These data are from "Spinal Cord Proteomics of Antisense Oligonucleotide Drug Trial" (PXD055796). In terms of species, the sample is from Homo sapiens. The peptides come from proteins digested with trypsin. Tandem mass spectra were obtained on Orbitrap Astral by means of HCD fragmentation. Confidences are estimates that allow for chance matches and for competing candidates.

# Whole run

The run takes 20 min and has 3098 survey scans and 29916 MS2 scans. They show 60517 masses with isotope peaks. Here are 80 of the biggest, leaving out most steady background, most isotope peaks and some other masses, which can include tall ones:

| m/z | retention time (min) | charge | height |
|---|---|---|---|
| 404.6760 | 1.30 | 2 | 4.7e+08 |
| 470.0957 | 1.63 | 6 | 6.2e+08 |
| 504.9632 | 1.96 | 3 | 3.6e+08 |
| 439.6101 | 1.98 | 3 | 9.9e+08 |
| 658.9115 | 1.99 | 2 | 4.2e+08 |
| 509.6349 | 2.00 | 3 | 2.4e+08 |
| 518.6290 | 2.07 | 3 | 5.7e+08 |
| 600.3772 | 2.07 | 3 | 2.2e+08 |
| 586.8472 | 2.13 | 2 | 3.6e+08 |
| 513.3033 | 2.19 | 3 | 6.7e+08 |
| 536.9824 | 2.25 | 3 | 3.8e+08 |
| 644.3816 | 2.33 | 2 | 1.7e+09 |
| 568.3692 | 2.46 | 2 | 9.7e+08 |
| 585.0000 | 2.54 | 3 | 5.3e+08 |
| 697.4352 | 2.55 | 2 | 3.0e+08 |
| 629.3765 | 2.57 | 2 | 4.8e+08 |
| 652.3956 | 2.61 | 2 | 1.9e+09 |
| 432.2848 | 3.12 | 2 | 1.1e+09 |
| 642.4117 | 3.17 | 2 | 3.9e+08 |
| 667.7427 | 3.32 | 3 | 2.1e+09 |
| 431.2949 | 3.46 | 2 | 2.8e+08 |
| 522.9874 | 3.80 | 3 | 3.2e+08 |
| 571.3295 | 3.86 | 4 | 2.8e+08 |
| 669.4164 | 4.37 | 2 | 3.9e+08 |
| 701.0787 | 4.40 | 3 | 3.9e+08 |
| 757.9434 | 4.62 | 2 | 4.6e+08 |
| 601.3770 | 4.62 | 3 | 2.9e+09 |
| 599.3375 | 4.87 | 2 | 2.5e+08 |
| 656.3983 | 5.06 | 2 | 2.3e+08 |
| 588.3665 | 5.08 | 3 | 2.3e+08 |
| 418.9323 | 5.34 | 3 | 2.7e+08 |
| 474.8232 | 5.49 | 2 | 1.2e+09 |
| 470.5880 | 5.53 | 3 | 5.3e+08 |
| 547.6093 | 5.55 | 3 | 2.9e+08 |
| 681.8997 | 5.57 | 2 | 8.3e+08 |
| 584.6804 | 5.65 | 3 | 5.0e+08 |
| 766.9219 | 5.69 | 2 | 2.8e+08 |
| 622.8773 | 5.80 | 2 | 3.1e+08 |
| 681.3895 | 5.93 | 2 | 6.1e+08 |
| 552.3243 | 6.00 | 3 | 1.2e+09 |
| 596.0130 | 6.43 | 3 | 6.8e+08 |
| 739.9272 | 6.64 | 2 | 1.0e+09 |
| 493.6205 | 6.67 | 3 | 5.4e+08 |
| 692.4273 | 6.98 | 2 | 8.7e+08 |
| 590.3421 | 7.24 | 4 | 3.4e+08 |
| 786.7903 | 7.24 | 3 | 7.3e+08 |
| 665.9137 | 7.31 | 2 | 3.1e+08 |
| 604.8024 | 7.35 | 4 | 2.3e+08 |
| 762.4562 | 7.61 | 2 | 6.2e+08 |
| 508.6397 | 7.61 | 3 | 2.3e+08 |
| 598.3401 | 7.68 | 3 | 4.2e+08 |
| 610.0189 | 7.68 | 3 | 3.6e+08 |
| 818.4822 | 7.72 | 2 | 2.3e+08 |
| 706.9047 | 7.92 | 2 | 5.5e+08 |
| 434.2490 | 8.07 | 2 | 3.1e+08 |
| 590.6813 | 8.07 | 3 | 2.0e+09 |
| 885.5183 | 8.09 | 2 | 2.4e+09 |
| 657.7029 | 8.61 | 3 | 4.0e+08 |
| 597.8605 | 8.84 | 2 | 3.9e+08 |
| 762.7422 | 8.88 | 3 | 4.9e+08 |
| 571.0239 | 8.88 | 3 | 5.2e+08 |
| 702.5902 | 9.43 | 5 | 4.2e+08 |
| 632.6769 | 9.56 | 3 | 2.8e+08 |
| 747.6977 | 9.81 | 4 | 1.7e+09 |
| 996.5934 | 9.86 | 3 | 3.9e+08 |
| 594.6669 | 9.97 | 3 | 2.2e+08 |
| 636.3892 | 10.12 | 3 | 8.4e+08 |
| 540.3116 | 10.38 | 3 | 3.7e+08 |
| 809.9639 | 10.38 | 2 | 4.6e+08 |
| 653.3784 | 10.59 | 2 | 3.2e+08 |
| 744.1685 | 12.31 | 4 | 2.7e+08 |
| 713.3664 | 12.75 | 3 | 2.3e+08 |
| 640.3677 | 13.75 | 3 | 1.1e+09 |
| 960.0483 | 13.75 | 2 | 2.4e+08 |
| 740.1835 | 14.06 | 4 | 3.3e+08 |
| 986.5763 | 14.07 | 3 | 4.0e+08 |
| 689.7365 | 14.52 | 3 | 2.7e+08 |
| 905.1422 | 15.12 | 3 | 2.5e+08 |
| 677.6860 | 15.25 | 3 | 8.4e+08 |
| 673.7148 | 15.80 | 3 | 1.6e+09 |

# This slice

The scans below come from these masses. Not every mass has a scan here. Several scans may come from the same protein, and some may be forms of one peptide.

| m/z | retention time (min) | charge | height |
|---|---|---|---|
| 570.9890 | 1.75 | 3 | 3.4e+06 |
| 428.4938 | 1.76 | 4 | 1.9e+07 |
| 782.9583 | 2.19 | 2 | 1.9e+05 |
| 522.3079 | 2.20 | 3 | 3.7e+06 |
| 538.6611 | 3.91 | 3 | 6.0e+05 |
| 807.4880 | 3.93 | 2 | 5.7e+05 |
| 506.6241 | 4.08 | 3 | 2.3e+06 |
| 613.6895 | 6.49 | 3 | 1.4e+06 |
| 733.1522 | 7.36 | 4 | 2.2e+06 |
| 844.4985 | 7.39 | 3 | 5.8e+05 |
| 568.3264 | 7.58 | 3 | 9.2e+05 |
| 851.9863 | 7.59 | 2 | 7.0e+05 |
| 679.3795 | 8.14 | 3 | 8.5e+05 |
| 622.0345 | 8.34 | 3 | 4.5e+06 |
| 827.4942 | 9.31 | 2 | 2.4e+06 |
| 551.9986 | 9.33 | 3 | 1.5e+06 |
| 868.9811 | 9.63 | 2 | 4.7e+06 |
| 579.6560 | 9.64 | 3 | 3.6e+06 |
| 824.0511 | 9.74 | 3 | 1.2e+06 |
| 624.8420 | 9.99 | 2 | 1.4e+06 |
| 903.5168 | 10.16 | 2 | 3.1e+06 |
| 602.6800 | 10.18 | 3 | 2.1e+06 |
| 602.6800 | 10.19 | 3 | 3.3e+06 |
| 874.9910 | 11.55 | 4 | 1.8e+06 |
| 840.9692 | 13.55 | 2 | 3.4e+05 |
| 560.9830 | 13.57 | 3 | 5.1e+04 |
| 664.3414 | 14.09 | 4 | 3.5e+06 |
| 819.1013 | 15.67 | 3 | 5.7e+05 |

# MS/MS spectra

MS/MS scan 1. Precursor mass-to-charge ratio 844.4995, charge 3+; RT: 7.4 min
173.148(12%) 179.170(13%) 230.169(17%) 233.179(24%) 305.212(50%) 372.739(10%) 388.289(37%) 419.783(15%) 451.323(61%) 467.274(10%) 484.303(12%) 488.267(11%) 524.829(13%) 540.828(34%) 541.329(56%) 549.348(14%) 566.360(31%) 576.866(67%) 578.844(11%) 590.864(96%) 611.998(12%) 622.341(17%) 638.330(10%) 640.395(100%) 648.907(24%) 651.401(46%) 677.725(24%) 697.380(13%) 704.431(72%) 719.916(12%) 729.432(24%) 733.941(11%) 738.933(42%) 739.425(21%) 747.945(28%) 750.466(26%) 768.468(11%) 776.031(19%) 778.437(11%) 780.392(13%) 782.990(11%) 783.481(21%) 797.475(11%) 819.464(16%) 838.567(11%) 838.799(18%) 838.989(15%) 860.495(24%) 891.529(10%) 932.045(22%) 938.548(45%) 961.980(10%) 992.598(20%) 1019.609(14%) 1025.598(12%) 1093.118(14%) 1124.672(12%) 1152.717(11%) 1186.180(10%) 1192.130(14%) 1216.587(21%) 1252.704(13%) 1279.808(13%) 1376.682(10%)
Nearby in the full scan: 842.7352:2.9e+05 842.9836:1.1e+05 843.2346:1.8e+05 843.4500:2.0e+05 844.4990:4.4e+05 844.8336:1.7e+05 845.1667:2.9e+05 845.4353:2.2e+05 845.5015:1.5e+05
Potential peptides:
1. [TMTpro]-TK[TMTpro]ENVVQSVTSVAEK[TMTpro]: almost certain
Protein: Gamma-synuclein (SNCG, O76070)
Ion assignments: intact tag 305.212 | b2++ 419.783 | y1+ 451.323 | b3++ 484.303 | b4++ 541.329 | b5++ 590.864 | b6++ 640.395 | y3+ 651.401 | b7++ 704.431 | b8-H2O++ 738.933 | b8-NH3++ 739.425 | b8++ 747.945 | y4+ 750.466 | b9++ 797.475 | b2+ 838.567 | b10-H2O++ 838.989 | b11++ 891.529 | b12-H2O++ 932.045 | y6+ 938.548 | y7-H2O+ 1019.609 | y9+ 1252.704 | b6+ 1279.808

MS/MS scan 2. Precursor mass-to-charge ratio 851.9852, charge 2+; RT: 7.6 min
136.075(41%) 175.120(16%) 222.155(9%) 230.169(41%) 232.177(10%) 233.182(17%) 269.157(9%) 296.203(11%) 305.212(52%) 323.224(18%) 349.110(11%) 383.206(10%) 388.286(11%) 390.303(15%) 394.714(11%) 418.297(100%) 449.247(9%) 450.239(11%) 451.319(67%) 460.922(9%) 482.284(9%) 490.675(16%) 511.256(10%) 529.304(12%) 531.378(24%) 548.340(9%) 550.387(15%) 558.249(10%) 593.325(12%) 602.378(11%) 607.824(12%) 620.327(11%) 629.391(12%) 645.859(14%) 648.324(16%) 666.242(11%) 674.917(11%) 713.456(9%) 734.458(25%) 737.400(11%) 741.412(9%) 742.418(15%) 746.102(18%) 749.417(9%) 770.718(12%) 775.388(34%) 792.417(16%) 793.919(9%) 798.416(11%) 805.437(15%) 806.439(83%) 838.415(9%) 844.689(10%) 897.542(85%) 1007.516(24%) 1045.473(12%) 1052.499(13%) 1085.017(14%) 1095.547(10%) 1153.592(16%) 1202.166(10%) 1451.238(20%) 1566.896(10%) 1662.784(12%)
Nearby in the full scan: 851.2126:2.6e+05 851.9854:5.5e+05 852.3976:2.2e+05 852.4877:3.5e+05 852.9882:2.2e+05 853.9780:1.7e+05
Potential peptides:
1. [TMTpro]-LIC[Carbamidomethyl]DPSYVK[TMTpro]: almost certain
Protein: Rab GDP dissociation inhibitor beta (GDI2, P50395)
Ion assignments: Y immonium 136.075 | intact tag 305.212 | a1+ 390.303 | b1+ 418.297 | y1+ 451.319 | b2+ 531.378 | y2+ 550.387 | y3+ 713.456 | b4+ 806.439 | y5+ 897.542 | b7+ 1153.592

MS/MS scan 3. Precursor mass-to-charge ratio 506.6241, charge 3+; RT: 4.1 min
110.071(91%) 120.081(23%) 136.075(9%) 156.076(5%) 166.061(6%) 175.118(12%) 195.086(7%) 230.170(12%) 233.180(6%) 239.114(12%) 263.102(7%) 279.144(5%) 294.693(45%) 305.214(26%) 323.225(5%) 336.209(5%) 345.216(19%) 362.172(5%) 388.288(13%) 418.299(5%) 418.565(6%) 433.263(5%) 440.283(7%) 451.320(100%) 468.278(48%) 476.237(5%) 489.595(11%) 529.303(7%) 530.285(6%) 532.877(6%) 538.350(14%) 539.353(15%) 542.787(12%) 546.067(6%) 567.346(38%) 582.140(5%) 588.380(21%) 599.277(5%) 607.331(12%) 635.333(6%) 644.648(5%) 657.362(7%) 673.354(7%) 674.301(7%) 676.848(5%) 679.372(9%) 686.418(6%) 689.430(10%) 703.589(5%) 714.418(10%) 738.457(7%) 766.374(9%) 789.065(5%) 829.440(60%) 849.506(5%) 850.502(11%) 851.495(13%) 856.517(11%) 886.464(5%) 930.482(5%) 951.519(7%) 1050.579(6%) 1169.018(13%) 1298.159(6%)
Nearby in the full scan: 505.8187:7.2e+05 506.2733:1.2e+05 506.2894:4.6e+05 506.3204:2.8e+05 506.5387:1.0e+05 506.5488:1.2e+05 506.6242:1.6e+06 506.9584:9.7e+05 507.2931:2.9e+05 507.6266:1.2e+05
Potential peptides:
1. [TMTpro]-YVFDTHK[TMTpro]: almost certain
Protein: Selenocysteine-specific elongation factor (EEFSEC, P57772)
Ion assignments: H immonium 110.071 | F immonium 120.081 | Y immonium 136.075 | int TH 239.114 | int FD 263.102 | y2++ 294.693 | intact tag 305.214 | y3-H2O++ 336.209 | y3++ 345.216 | int VFD 362.172 | a1+ 440.283 | y1+ 451.320 | b1+ 468.278 | a2+ 539.353 | b2+ 567.346 | y2+ 588.380 | a3+ 686.418 | y3+ 689.430 | b3+ 714.418 | b4+ 829.440 | b5+ 930.482 | y5+ 951.519 | y6+ 1050.579

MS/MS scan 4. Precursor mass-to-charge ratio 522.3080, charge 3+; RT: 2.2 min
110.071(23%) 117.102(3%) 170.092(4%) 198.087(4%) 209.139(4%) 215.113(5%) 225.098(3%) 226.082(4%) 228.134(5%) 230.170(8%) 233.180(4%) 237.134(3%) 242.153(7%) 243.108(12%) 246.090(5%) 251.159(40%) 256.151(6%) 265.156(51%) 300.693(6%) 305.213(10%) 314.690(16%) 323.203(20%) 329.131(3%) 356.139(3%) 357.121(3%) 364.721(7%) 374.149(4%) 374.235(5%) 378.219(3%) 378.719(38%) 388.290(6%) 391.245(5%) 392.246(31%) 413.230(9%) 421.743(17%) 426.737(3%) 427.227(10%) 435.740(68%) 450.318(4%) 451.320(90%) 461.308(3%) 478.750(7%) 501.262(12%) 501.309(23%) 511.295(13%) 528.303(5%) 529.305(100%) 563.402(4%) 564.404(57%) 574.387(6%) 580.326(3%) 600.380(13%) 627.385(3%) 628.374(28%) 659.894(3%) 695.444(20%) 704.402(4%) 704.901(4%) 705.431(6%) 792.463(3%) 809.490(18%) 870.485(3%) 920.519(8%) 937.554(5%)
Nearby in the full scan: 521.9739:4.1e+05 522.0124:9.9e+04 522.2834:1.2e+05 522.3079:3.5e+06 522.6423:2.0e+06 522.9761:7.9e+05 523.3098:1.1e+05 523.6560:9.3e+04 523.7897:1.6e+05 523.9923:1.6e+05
Potential peptides:
1. [TMTpro]-SHVQNMIK[TMTpro]: almost certain
Protein: Large ribosomal subunit protein uL6 (RPL9, P32969)
Ion assignments: H immonium 110.071 | int HV-CO 209.139 | int QN-CO 215.113 | int VQ 228.134 | int HV 237.134 | int QN 243.108 | int NM 246.090 | b2-H2O++ 256.151 | b2++ 265.156 | intact tag 305.213 | b3++ 314.690 | int QNM 374.149 | b4++ 378.719 | b1+ 392.246 | b5-H2O++ 426.737 | b5-NH3++ 427.227 | b5++ 435.740 | y1+ 451.320 | b6++ 501.262 | a2+ 501.309 | b2-H2O+ 511.295 | b2+ 529.305 | y2+ 564.404 | a3+ 600.380 | b3+ 628.374 | y3+ 695.444 | y4-NH3+ 792.463 | y4+ 809.490 | y5-NH3+ 920.519 | y5+ 937.554

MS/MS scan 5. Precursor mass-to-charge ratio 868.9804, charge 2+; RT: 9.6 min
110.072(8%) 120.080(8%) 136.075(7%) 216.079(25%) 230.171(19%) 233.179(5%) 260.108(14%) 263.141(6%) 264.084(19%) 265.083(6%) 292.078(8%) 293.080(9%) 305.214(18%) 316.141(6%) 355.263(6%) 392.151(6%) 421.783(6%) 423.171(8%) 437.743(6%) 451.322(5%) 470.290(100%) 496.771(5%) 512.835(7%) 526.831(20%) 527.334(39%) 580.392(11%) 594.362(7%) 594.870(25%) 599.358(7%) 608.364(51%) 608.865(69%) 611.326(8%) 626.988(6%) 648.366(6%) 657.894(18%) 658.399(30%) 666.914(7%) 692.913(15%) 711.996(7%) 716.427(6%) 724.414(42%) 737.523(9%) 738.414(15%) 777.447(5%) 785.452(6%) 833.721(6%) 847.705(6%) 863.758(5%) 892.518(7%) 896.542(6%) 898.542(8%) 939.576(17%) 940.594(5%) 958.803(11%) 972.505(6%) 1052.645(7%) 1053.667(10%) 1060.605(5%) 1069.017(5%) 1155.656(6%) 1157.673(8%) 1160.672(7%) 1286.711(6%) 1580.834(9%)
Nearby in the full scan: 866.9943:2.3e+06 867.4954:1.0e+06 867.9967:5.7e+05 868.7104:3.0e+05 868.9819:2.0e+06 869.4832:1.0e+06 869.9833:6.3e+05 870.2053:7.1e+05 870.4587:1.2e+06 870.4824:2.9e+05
Potential peptides:
1. [TMTpro]-K[TMTpro]SDIYVC[Carbamidomethyl]MI: almost certain
Protein: Rab GDP dissociation inhibitor beta (GDI2, P50395) (or a close relative)
Ion assignments: Y immonium 136.075 | y2+ 263.141 | intact tag 305.214 | y3+ 423.171 | b4++ 526.831 | b5-H2O++ 599.358 | b5++ 608.364 | b5++ iso1 608.865 | b6++ 657.894 | b6++ iso1 658.399 | b1+ 737.523 | b3+ 939.576 | b4+ 1052.645

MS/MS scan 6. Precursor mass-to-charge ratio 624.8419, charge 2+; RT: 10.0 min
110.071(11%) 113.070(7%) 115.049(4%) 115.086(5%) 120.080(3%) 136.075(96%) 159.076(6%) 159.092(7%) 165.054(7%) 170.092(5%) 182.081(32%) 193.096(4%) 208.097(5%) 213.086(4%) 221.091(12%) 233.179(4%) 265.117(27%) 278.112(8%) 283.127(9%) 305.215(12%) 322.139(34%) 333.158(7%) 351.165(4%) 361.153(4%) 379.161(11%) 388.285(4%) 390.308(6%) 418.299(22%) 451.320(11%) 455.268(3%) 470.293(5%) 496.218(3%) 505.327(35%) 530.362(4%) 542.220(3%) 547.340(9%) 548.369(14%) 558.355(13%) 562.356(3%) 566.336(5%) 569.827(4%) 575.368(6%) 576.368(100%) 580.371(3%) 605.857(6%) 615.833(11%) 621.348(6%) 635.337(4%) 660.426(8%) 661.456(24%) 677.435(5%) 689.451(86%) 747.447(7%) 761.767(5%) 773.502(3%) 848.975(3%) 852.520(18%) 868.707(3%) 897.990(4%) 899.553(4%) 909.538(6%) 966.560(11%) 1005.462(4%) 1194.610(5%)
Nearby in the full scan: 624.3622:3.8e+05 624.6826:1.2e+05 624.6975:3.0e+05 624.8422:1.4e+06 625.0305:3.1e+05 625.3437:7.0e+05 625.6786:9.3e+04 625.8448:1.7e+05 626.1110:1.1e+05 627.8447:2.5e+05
Potential peptides:
1. [TMTpro]-LSAIYGGTY: almost certain
Protein: Rab GDP dissociation inhibitor beta (GDI2, P50395) (or a close relative)
Ion assignments: int GG 115.049 | Y immonium 136.075 | int SA 159.076 | y1+ 182.081 | int YG-CO 193.096 | int YG 221.091 | y2-H2O+ 265.117 | int YGG 278.112 | y2+ 283.127 | intact tag 305.215 | y3-H2O+ 322.139 | y4-H2O+ 379.161 | a1+ 390.308 | b1+ 418.299 | b2+ 505.327 | y5-H2O+ 542.220 | a3+ 548.369 | b3-H2O+ 558.355 | b3+ 576.368 | precursor-H2O++ 615.833 | a4+ 661.456 | b4+ 689.451 | b5+ 852.520 | b6+ 909.538 | b7+ 966.560

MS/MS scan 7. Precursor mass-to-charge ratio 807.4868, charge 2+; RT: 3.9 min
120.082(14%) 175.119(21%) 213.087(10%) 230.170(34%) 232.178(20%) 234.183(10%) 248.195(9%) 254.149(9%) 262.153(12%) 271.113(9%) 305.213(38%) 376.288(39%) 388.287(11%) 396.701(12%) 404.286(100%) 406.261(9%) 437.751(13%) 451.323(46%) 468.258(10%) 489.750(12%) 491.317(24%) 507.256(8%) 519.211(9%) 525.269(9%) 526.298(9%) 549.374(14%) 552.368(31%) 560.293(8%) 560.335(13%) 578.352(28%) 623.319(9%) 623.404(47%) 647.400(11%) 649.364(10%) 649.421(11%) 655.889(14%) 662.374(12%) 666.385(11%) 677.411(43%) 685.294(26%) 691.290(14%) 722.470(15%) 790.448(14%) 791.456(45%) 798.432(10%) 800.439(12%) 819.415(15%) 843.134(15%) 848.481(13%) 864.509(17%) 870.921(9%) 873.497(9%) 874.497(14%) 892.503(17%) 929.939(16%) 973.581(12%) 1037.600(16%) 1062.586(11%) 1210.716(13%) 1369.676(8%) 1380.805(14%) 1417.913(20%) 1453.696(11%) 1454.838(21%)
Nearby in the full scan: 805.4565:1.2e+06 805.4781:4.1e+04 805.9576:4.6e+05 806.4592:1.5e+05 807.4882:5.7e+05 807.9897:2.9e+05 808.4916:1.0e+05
Potential peptides:
1. [TMTpro]-VSSVNTVATK[TMTpro]: almost certain
Protein: Gamma-synuclein (SNCG, O76070)
Ion assignments: intact tag 305.213 | a1+ 376.288 | b1+ 404.286 | y1+ 451.323 | b2+ 491.317 | y2+ 552.368 | b3-H2O+ 560.335 | b3+ 578.352 | y3+ 623.404 | a4+ 649.421 | b4+ 677.411 | y4+ 722.470 | b5+ 791.456 | a6+ 864.509 | b6-H2O+ 874.497 | b6+ 892.503 | b7-H2O+ 973.581 | y9+ 1210.716

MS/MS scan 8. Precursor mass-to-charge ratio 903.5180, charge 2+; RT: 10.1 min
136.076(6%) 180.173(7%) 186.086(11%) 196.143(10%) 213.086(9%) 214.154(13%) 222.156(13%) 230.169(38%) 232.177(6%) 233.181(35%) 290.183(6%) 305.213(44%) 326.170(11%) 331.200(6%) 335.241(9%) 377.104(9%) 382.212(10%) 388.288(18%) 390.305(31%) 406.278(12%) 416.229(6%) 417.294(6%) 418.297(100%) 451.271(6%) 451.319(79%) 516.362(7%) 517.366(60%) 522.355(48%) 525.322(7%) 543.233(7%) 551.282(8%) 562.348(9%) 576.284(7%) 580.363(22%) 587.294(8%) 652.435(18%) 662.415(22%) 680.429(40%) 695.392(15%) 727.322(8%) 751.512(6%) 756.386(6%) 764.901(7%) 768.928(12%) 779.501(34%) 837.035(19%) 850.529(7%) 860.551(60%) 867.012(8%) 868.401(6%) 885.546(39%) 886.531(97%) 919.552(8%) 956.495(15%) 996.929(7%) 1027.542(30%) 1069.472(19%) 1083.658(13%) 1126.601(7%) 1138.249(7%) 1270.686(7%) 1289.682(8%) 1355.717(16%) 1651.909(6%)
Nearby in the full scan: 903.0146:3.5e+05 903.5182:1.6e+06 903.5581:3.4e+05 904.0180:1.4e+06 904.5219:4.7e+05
Potential peptides:
1. [TMTpro]-LVYVANFDEK[TMTpro]: almost certain
Protein: Rab GDP dissociation inhibitor beta (GDI2, P50395)
Ion assignments: Y immonium 136.076 | int AN 186.086 | intact tag 305.213 | a1+ 390.305 | b1+ 418.297 | y1+ 451.319 | b2+ 517.366 | y2-H2O+ 562.348 | y2+ 580.363 | a3+ 652.435 | b3-H2O+ 662.415 | b3+ 680.429 | y3+ 695.392 | b4+ 779.501 | b5+ 850.529 | y5+ 956.495 | y6+ 1027.542 | y7+ 1126.601 | y8+ 1289.682 | b9+ 1355.717

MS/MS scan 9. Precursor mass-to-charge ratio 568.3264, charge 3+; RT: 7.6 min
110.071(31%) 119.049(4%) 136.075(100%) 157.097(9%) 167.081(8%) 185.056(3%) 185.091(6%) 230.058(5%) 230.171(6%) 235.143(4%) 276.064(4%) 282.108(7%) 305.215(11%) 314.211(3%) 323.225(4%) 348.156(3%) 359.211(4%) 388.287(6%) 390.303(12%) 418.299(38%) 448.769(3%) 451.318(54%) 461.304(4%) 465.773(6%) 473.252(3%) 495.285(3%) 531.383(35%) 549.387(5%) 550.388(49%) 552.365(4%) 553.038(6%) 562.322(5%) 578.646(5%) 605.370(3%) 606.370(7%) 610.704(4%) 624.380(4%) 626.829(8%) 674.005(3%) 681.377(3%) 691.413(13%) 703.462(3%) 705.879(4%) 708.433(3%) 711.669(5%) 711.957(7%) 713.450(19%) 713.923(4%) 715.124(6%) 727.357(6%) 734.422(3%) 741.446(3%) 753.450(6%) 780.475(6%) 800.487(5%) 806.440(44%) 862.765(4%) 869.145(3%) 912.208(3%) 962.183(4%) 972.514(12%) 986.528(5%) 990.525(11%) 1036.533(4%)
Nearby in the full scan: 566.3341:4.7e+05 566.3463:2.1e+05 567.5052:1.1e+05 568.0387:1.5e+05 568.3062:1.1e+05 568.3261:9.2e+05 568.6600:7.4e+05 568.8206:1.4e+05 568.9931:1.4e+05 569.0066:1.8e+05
The same neutral mass as scan 2, in a different charge state and at about the same time. Shared peaks include that scan's b1+, b2+, b4+, y1+, y2+ and y3+.
Potential peptides:
1. [TMTpro]-LIC[Carbamidomethyl]DPSYVK[TMTpro]: almost certain
Protein: Rab GDP dissociation inhibitor beta (GDI2, P50395)
Ion assignments: Y immonium 136.075 | int PS-CO 157.097 | int PS-H2O 167.081 | int PS 185.091 | int C[Carbamidomethyl]D 276.064 | intact tag 305.215 | int PSY 348.156 | a1+ 390.303 | b1+ 418.299 | y1+ 451.318 | b2+ 531.383 | y2+ 550.388 | precursor-H2O+++ 562.322 | b3+ 691.413 | y3+ 713.450 | y4+ 800.487 | b4+ 806.440 | b6-H2O+ 972.514 | b6+ 990.525

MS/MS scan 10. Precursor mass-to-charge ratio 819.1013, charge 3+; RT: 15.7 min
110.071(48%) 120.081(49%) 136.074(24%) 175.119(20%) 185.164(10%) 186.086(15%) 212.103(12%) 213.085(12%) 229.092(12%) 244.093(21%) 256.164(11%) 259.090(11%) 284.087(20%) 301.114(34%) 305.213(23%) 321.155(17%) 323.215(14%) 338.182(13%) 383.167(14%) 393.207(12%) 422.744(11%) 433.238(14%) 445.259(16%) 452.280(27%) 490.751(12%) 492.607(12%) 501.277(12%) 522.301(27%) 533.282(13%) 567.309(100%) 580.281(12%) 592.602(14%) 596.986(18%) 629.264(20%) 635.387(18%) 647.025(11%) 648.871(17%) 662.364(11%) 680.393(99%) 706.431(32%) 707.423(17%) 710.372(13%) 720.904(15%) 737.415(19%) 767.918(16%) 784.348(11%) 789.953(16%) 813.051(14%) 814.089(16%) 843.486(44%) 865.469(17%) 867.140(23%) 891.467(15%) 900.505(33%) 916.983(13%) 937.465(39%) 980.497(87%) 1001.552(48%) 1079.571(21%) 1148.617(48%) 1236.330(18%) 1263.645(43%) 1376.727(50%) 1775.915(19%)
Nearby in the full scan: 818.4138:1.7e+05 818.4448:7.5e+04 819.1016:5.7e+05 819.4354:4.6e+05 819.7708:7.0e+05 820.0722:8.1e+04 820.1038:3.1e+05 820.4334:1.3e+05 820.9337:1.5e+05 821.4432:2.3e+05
Potential peptides:
1. [TMTpro]-FDLGQDVIDFTGHALALYR: almost certain
Protein: Rab GDP dissociation inhibitor beta (GDI2, P50395) (or a close relative)
Ion assignments: H immonium 110.071 | F immonium 120.081 | Y immonium 136.074 | y1+ 175.119 | int GQ 186.086 | int QD 244.093 | int ALA 256.164 | int GQD 301.114 | intact tag 305.213 | y2-NH3+ 321.155 | y2+ 338.182 | b1+ 452.280 | y9++ 501.277 | y4+ 522.301 | b2+ 567.309 | y5+ 635.387 | b3+ 680.393 | y6+ 706.431 | b4+ 737.415 | y7+ 843.486 | b5+ 865.469 | y8+ 900.505 | b6+ 980.497 | y9+ 1001.552 | b7+ 1079.571 | y10+ 1148.617 | y11+ 1263.645 | y12+ 1376.727 | y16+ 1775.915

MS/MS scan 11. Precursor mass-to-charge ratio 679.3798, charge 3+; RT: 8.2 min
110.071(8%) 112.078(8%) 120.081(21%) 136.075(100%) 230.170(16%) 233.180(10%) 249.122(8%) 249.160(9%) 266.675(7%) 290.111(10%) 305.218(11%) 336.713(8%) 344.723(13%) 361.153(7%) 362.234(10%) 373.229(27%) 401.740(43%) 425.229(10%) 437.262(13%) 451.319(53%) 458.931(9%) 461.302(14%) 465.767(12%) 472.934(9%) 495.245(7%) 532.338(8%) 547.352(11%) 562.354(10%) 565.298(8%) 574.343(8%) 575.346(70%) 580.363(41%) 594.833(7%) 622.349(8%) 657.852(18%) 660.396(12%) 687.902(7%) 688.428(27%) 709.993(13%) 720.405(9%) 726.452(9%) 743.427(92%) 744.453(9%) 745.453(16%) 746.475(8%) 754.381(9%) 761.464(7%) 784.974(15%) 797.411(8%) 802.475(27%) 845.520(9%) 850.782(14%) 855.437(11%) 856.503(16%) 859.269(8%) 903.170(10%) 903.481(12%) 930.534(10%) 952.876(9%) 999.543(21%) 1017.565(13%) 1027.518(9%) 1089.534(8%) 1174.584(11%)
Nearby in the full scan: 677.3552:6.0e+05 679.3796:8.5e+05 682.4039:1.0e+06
Potential peptides:
1. [TMTpro]-GVNIGGAGSYIYEK[TMTpro]: almost certain
Protein: Cysteine-rich protein 2 (CRIP2, P52943)
Ion assignments: Y immonium 136.075 | b1+ 362.234 | y1+ 451.319 | b2+ 461.302 | a3+ 547.352 | y2-H2O+ 562.354 | b3+ 575.346 | y2+ 580.363 | b4+ 688.428 | y3+ 743.427 | b5+ 745.453 | b6+ 802.475 | y4+ 856.503 | b8+ 930.534 | b9-H2O+ 999.543 | b9+ 1017.565

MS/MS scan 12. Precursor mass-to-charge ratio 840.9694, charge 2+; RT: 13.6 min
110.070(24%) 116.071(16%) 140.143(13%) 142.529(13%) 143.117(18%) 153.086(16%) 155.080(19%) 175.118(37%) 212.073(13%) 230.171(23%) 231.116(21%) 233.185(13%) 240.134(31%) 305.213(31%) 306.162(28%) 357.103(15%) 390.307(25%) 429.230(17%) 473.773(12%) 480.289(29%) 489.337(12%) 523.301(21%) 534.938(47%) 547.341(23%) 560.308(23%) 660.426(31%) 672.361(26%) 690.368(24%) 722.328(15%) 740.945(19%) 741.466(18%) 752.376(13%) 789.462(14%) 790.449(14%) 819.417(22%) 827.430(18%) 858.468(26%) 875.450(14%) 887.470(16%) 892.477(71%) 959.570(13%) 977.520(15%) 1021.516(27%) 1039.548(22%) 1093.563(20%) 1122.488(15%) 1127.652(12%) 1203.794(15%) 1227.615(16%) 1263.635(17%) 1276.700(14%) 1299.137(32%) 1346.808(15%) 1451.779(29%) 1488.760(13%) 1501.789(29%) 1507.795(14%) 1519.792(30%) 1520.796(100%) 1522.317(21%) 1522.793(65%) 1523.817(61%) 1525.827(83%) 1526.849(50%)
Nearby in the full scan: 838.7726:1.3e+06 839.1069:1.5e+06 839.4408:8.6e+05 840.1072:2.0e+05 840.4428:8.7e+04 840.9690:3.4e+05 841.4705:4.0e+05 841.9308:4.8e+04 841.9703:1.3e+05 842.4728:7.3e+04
Potential peptides:
1. [TMTpro]-IELEGISVMVMR: almost certain
Protein: Gigaxonin (GAN, Q9H2C0)
Ion assignments: y1+ 175.118 | intact tag 305.213 | y2+ 306.162 | a1+ 390.307 | b2+ 547.341 | b3+ 660.426 | b4+ 789.462 | y8-NH3+ 875.450 | y8+ 892.477 | b6+ 959.570 | y9+ 1021.516 | b8-H2O+ 1127.652 | y11+ 1263.635 | b9+ 1276.700

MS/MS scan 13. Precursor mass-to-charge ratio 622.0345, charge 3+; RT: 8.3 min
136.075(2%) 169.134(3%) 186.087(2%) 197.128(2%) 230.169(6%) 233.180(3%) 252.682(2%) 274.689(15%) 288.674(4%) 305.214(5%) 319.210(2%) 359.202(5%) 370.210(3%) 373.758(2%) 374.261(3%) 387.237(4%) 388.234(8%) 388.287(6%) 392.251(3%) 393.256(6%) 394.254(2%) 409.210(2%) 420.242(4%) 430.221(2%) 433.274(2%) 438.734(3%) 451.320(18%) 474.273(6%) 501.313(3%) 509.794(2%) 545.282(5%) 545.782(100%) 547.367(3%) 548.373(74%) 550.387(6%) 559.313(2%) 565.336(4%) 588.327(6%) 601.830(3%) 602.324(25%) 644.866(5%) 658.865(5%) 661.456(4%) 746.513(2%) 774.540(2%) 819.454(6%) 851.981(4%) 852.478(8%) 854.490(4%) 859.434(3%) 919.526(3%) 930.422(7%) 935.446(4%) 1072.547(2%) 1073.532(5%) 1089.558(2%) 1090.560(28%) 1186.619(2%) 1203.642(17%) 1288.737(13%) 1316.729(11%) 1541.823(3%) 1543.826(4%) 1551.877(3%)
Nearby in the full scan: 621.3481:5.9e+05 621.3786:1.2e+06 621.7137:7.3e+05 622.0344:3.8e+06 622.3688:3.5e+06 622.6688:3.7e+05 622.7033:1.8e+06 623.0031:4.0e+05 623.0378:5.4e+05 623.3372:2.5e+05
Potential peptides:
1. [TMTpro]-RDWNVDLIPK[TMTpro]: almost certain
Protein: Rab GDP dissociation inhibitor beta (GDI2, P50395) (or a close relative)
Ion assignments: y2++ 274.689 | b2++ 288.674 | intact tag 305.214 | b4-NH3++ 430.221 | b4++ 438.734 | y1+ 451.320 | b6++ 545.782 | y2+ 548.373 | b2-NH3+ 559.313 | b7++ 602.324 | b8++ 658.865 | y3+ 661.456 | y4+ 774.540 | b4-NH3+ 859.434 | b6-H2O+ 1072.547 | b6-NH3+ 1073.532 | b6+ 1090.560 | b7-NH3+ 1186.619 | b7+ 1203.642 | a8+ 1288.737 | b8+ 1316.729

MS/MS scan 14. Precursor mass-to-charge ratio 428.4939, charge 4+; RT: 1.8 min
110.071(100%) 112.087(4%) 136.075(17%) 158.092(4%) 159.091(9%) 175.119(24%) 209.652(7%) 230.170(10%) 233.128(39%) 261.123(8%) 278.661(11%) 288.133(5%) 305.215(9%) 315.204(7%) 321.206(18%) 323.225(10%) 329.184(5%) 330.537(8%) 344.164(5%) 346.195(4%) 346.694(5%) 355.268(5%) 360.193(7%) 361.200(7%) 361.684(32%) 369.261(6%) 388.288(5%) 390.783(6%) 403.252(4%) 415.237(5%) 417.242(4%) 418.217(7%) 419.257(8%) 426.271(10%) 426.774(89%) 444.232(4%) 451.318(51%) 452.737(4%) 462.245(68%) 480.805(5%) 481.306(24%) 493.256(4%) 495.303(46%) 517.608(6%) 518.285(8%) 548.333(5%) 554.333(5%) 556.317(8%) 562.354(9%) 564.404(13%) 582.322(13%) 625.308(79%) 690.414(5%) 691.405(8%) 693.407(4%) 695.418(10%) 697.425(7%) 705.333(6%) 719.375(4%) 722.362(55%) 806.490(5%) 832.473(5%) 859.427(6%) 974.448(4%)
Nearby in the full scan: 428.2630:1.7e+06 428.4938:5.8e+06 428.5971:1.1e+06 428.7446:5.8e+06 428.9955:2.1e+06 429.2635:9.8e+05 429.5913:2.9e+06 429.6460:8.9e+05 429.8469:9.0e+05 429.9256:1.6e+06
Potential peptides:
1. [TMTpro]-K[TMTpro]DHPYTWR: almost certain
Protein: Protein phosphatase methylesterase 1 (PPME1, Q9Y570)
Ion assignments: H immonium 110.071 | R-NH3 immonium 112.087 | Y immonium 136.075 | y1-NH3+ 158.092 | W immonium 159.091 | y1+ 175.119 | int PY-CO 233.128 | int PY 261.123 | int TW 288.133 | intact tag 305.215 | b3+++ 330.537 | y2+ 361.200 | y5++ 361.684 | b1++ 369.261 | b5+++ 417.242 | b2++ 426.774 | y3-H2O+ 444.232 | y3+ 462.245 | b3++ 495.303 | y4+ 625.308 | y5-NH3+ 705.333 | y5+ 722.362 | y6+ 859.427 | y7+ 974.448

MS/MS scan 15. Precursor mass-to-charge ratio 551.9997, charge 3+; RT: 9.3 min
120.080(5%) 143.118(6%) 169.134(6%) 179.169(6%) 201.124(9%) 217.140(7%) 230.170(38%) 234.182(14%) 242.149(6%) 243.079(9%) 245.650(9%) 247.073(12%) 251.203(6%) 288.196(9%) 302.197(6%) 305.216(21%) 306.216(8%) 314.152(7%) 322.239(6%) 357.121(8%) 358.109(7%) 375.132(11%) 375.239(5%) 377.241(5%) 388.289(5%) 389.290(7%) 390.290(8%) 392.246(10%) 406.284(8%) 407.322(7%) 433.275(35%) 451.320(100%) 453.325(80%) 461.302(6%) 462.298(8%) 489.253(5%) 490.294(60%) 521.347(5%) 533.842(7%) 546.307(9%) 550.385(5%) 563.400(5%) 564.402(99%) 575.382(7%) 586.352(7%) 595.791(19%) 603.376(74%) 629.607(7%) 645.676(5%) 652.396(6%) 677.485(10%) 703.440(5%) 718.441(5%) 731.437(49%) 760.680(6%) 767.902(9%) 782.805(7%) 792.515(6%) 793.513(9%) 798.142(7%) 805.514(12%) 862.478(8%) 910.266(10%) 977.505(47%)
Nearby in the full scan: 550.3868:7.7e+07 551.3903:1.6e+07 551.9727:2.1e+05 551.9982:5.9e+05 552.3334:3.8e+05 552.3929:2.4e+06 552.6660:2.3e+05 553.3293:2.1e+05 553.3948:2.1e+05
Potential peptides:
1. [TMTpro]-QGLQMDILK[TMTpro]: almost certain
Protein: Vesicular inhibitory amino acid transporter (SLC32A1, Q9H598)
Ion assignments: int LQ 242.149 | int MD 247.073 | intact tag 305.216 | int QMD 375.132 | b1+ 433.275 | y1+ 451.320 | a2+ 462.298 | b2+ 490.294 | y2+ 564.402 | a3+ 575.382 | b3-NH3+ 586.352 | b3+ 603.376 | y3+ 677.485 | a4+ 703.440 | b4+ 731.437 | y4+ 792.515 | b5+ 862.478 | b6+ 977.505

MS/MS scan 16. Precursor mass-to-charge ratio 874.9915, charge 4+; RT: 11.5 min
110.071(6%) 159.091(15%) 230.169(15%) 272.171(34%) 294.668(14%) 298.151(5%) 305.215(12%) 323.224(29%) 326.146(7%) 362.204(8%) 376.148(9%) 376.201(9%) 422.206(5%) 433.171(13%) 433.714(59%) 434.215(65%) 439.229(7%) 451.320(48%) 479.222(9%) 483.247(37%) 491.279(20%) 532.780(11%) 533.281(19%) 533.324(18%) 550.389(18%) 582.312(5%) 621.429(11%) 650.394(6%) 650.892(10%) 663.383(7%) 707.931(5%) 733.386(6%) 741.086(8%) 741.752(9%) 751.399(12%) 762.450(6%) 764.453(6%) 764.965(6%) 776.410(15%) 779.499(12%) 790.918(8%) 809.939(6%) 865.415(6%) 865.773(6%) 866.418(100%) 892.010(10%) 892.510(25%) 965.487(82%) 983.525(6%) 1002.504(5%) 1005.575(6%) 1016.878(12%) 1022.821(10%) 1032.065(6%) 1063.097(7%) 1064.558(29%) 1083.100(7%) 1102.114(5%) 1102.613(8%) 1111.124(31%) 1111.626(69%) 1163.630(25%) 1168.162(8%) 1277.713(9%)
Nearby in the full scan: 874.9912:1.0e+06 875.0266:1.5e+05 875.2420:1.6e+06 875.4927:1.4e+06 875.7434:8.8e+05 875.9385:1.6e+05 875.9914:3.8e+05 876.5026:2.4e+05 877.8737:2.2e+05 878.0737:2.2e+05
Potential peptides:
1. [TMTpro]-MDTDVVVLTTGVLVLITM[Oxidation]LPMIPQ[Deamidated]SGK[TMTpro]: about even
2. [TMTpro]-MDTDVVVLTTGVLVLITM[Oxidation]LPMIPQSGK[TMTpro] as its M+1 isotope: less likely
Protein: Hamartin (TSC1, Q92574), if the peptide is right
Ion assignments under the best match: intact tag 305.215 | y1+ 451.320 | b2-H2O+ 533.281 | y12-H2O++ 809.939 | b5+ 866.418 | b6+ 965.487 | b7+ 1064.558

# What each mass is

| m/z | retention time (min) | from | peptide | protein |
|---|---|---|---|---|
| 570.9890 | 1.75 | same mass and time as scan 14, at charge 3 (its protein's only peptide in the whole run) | [TMTpro]-K[TMTpro]DHPYTWR | PPME1 (rests on one peptide) |
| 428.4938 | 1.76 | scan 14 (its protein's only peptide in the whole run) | [TMTpro]-K[TMTpro]DHPYTWR | PPME1 (rests on one peptide) |
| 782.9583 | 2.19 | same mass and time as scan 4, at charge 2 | [TMTpro]-SHVQNMIK[TMTpro] | RPL9 |
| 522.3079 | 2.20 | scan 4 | [TMTpro]-SHVQNMIK[TMTpro] | RPL9 |
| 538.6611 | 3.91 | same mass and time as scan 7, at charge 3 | [TMTpro]-VSSVNTVATK[TMTpro] | SNCG |
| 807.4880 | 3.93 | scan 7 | [TMTpro]-VSSVNTVATK[TMTpro] | SNCG |
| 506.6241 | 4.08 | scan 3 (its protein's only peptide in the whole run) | [TMTpro]-YVFDTHK[TMTpro] | EEFSEC (rests on one peptide) |
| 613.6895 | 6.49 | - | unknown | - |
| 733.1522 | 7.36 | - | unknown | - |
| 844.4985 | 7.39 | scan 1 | [TMTpro]-TK[TMTpro]ENVVQSVTSVAEK[TMTpro] | SNCG |
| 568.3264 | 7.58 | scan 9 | [TMTpro]-LIC[Carbamidomethyl]DPSYVK[TMTpro] | GDI2 |
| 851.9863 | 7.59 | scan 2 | [TMTpro]-LIC[Carbamidomethyl]DPSYVK[TMTpro] | GDI2 |
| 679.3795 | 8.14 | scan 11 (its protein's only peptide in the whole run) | [TMTpro]-GVNIGGAGSYIYEK[TMTpro] | CRIP2 (rests on one peptide) |
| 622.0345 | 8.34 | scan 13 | [TMTpro]-RDWNVDLIPK[TMTpro] | GDI2 (or a close relative) |
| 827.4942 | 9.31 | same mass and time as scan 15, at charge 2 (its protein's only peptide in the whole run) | [TMTpro]-QGLQMDILK[TMTpro] | SLC32A1 (rests on one peptide) |
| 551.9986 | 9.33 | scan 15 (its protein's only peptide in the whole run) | [TMTpro]-QGLQMDILK[TMTpro] | SLC32A1 (rests on one peptide) |
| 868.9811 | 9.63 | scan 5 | [TMTpro]-K[TMTpro]SDIYVC[Carbamidomethyl]MI | GDI2 (or a close relative) |
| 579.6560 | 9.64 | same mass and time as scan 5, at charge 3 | [TMTpro]-K[TMTpro]SDIYVC[Carbamidomethyl]MI | GDI2 (or a close relative) |
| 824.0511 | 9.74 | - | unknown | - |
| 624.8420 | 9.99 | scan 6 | [TMTpro]-LSAIYGGTY | GDI2 (or a close relative) |
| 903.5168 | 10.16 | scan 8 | [TMTpro]-LVYVANFDEK[TMTpro] | GDI2 |
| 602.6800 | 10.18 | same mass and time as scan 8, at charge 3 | [TMTpro]-LVYVANFDEK[TMTpro] | GDI2 |
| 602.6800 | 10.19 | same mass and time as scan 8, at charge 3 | [TMTpro]-LVYVANFDEK[TMTpro] | GDI2 |
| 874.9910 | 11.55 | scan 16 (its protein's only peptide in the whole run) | [TMTpro]-MDTDVVVLTTGVLVLITM[Oxidation]LPMIPQ[Deamidated]SGK[TMTpro] (only a guess) | TSC1, if the peptide is right (rests on one peptide) |
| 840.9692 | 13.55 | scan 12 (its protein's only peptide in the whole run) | [TMTpro]-IELEGISVMVMR | GAN (rests on one peptide) |
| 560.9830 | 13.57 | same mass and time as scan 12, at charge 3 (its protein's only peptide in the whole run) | [TMTpro]-IELEGISVMVMR | GAN (rests on one peptide) |
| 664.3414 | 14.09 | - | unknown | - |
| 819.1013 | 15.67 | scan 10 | [TMTpro]-FDLGQDVIDFTGHALALYR | GDI2 (or a close relative) |

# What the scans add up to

- Scans 1 and 7: 2 peptides of Gamma-synuclein (SNCG, O76070). These scans cover residues 44-58 and 71-80 of its 127 residues.
- Scans 2, 5, 6, 8, 9, 10 and 13: 6 peptides of Rab GDP dissociation inhibitor beta (GDI2, P50395). These scans cover residues 70-79, 144-153, 175-193, 241-249, 280-288 and 329-337 of its 445 residues. 4 of the peptides could also come from a close relative.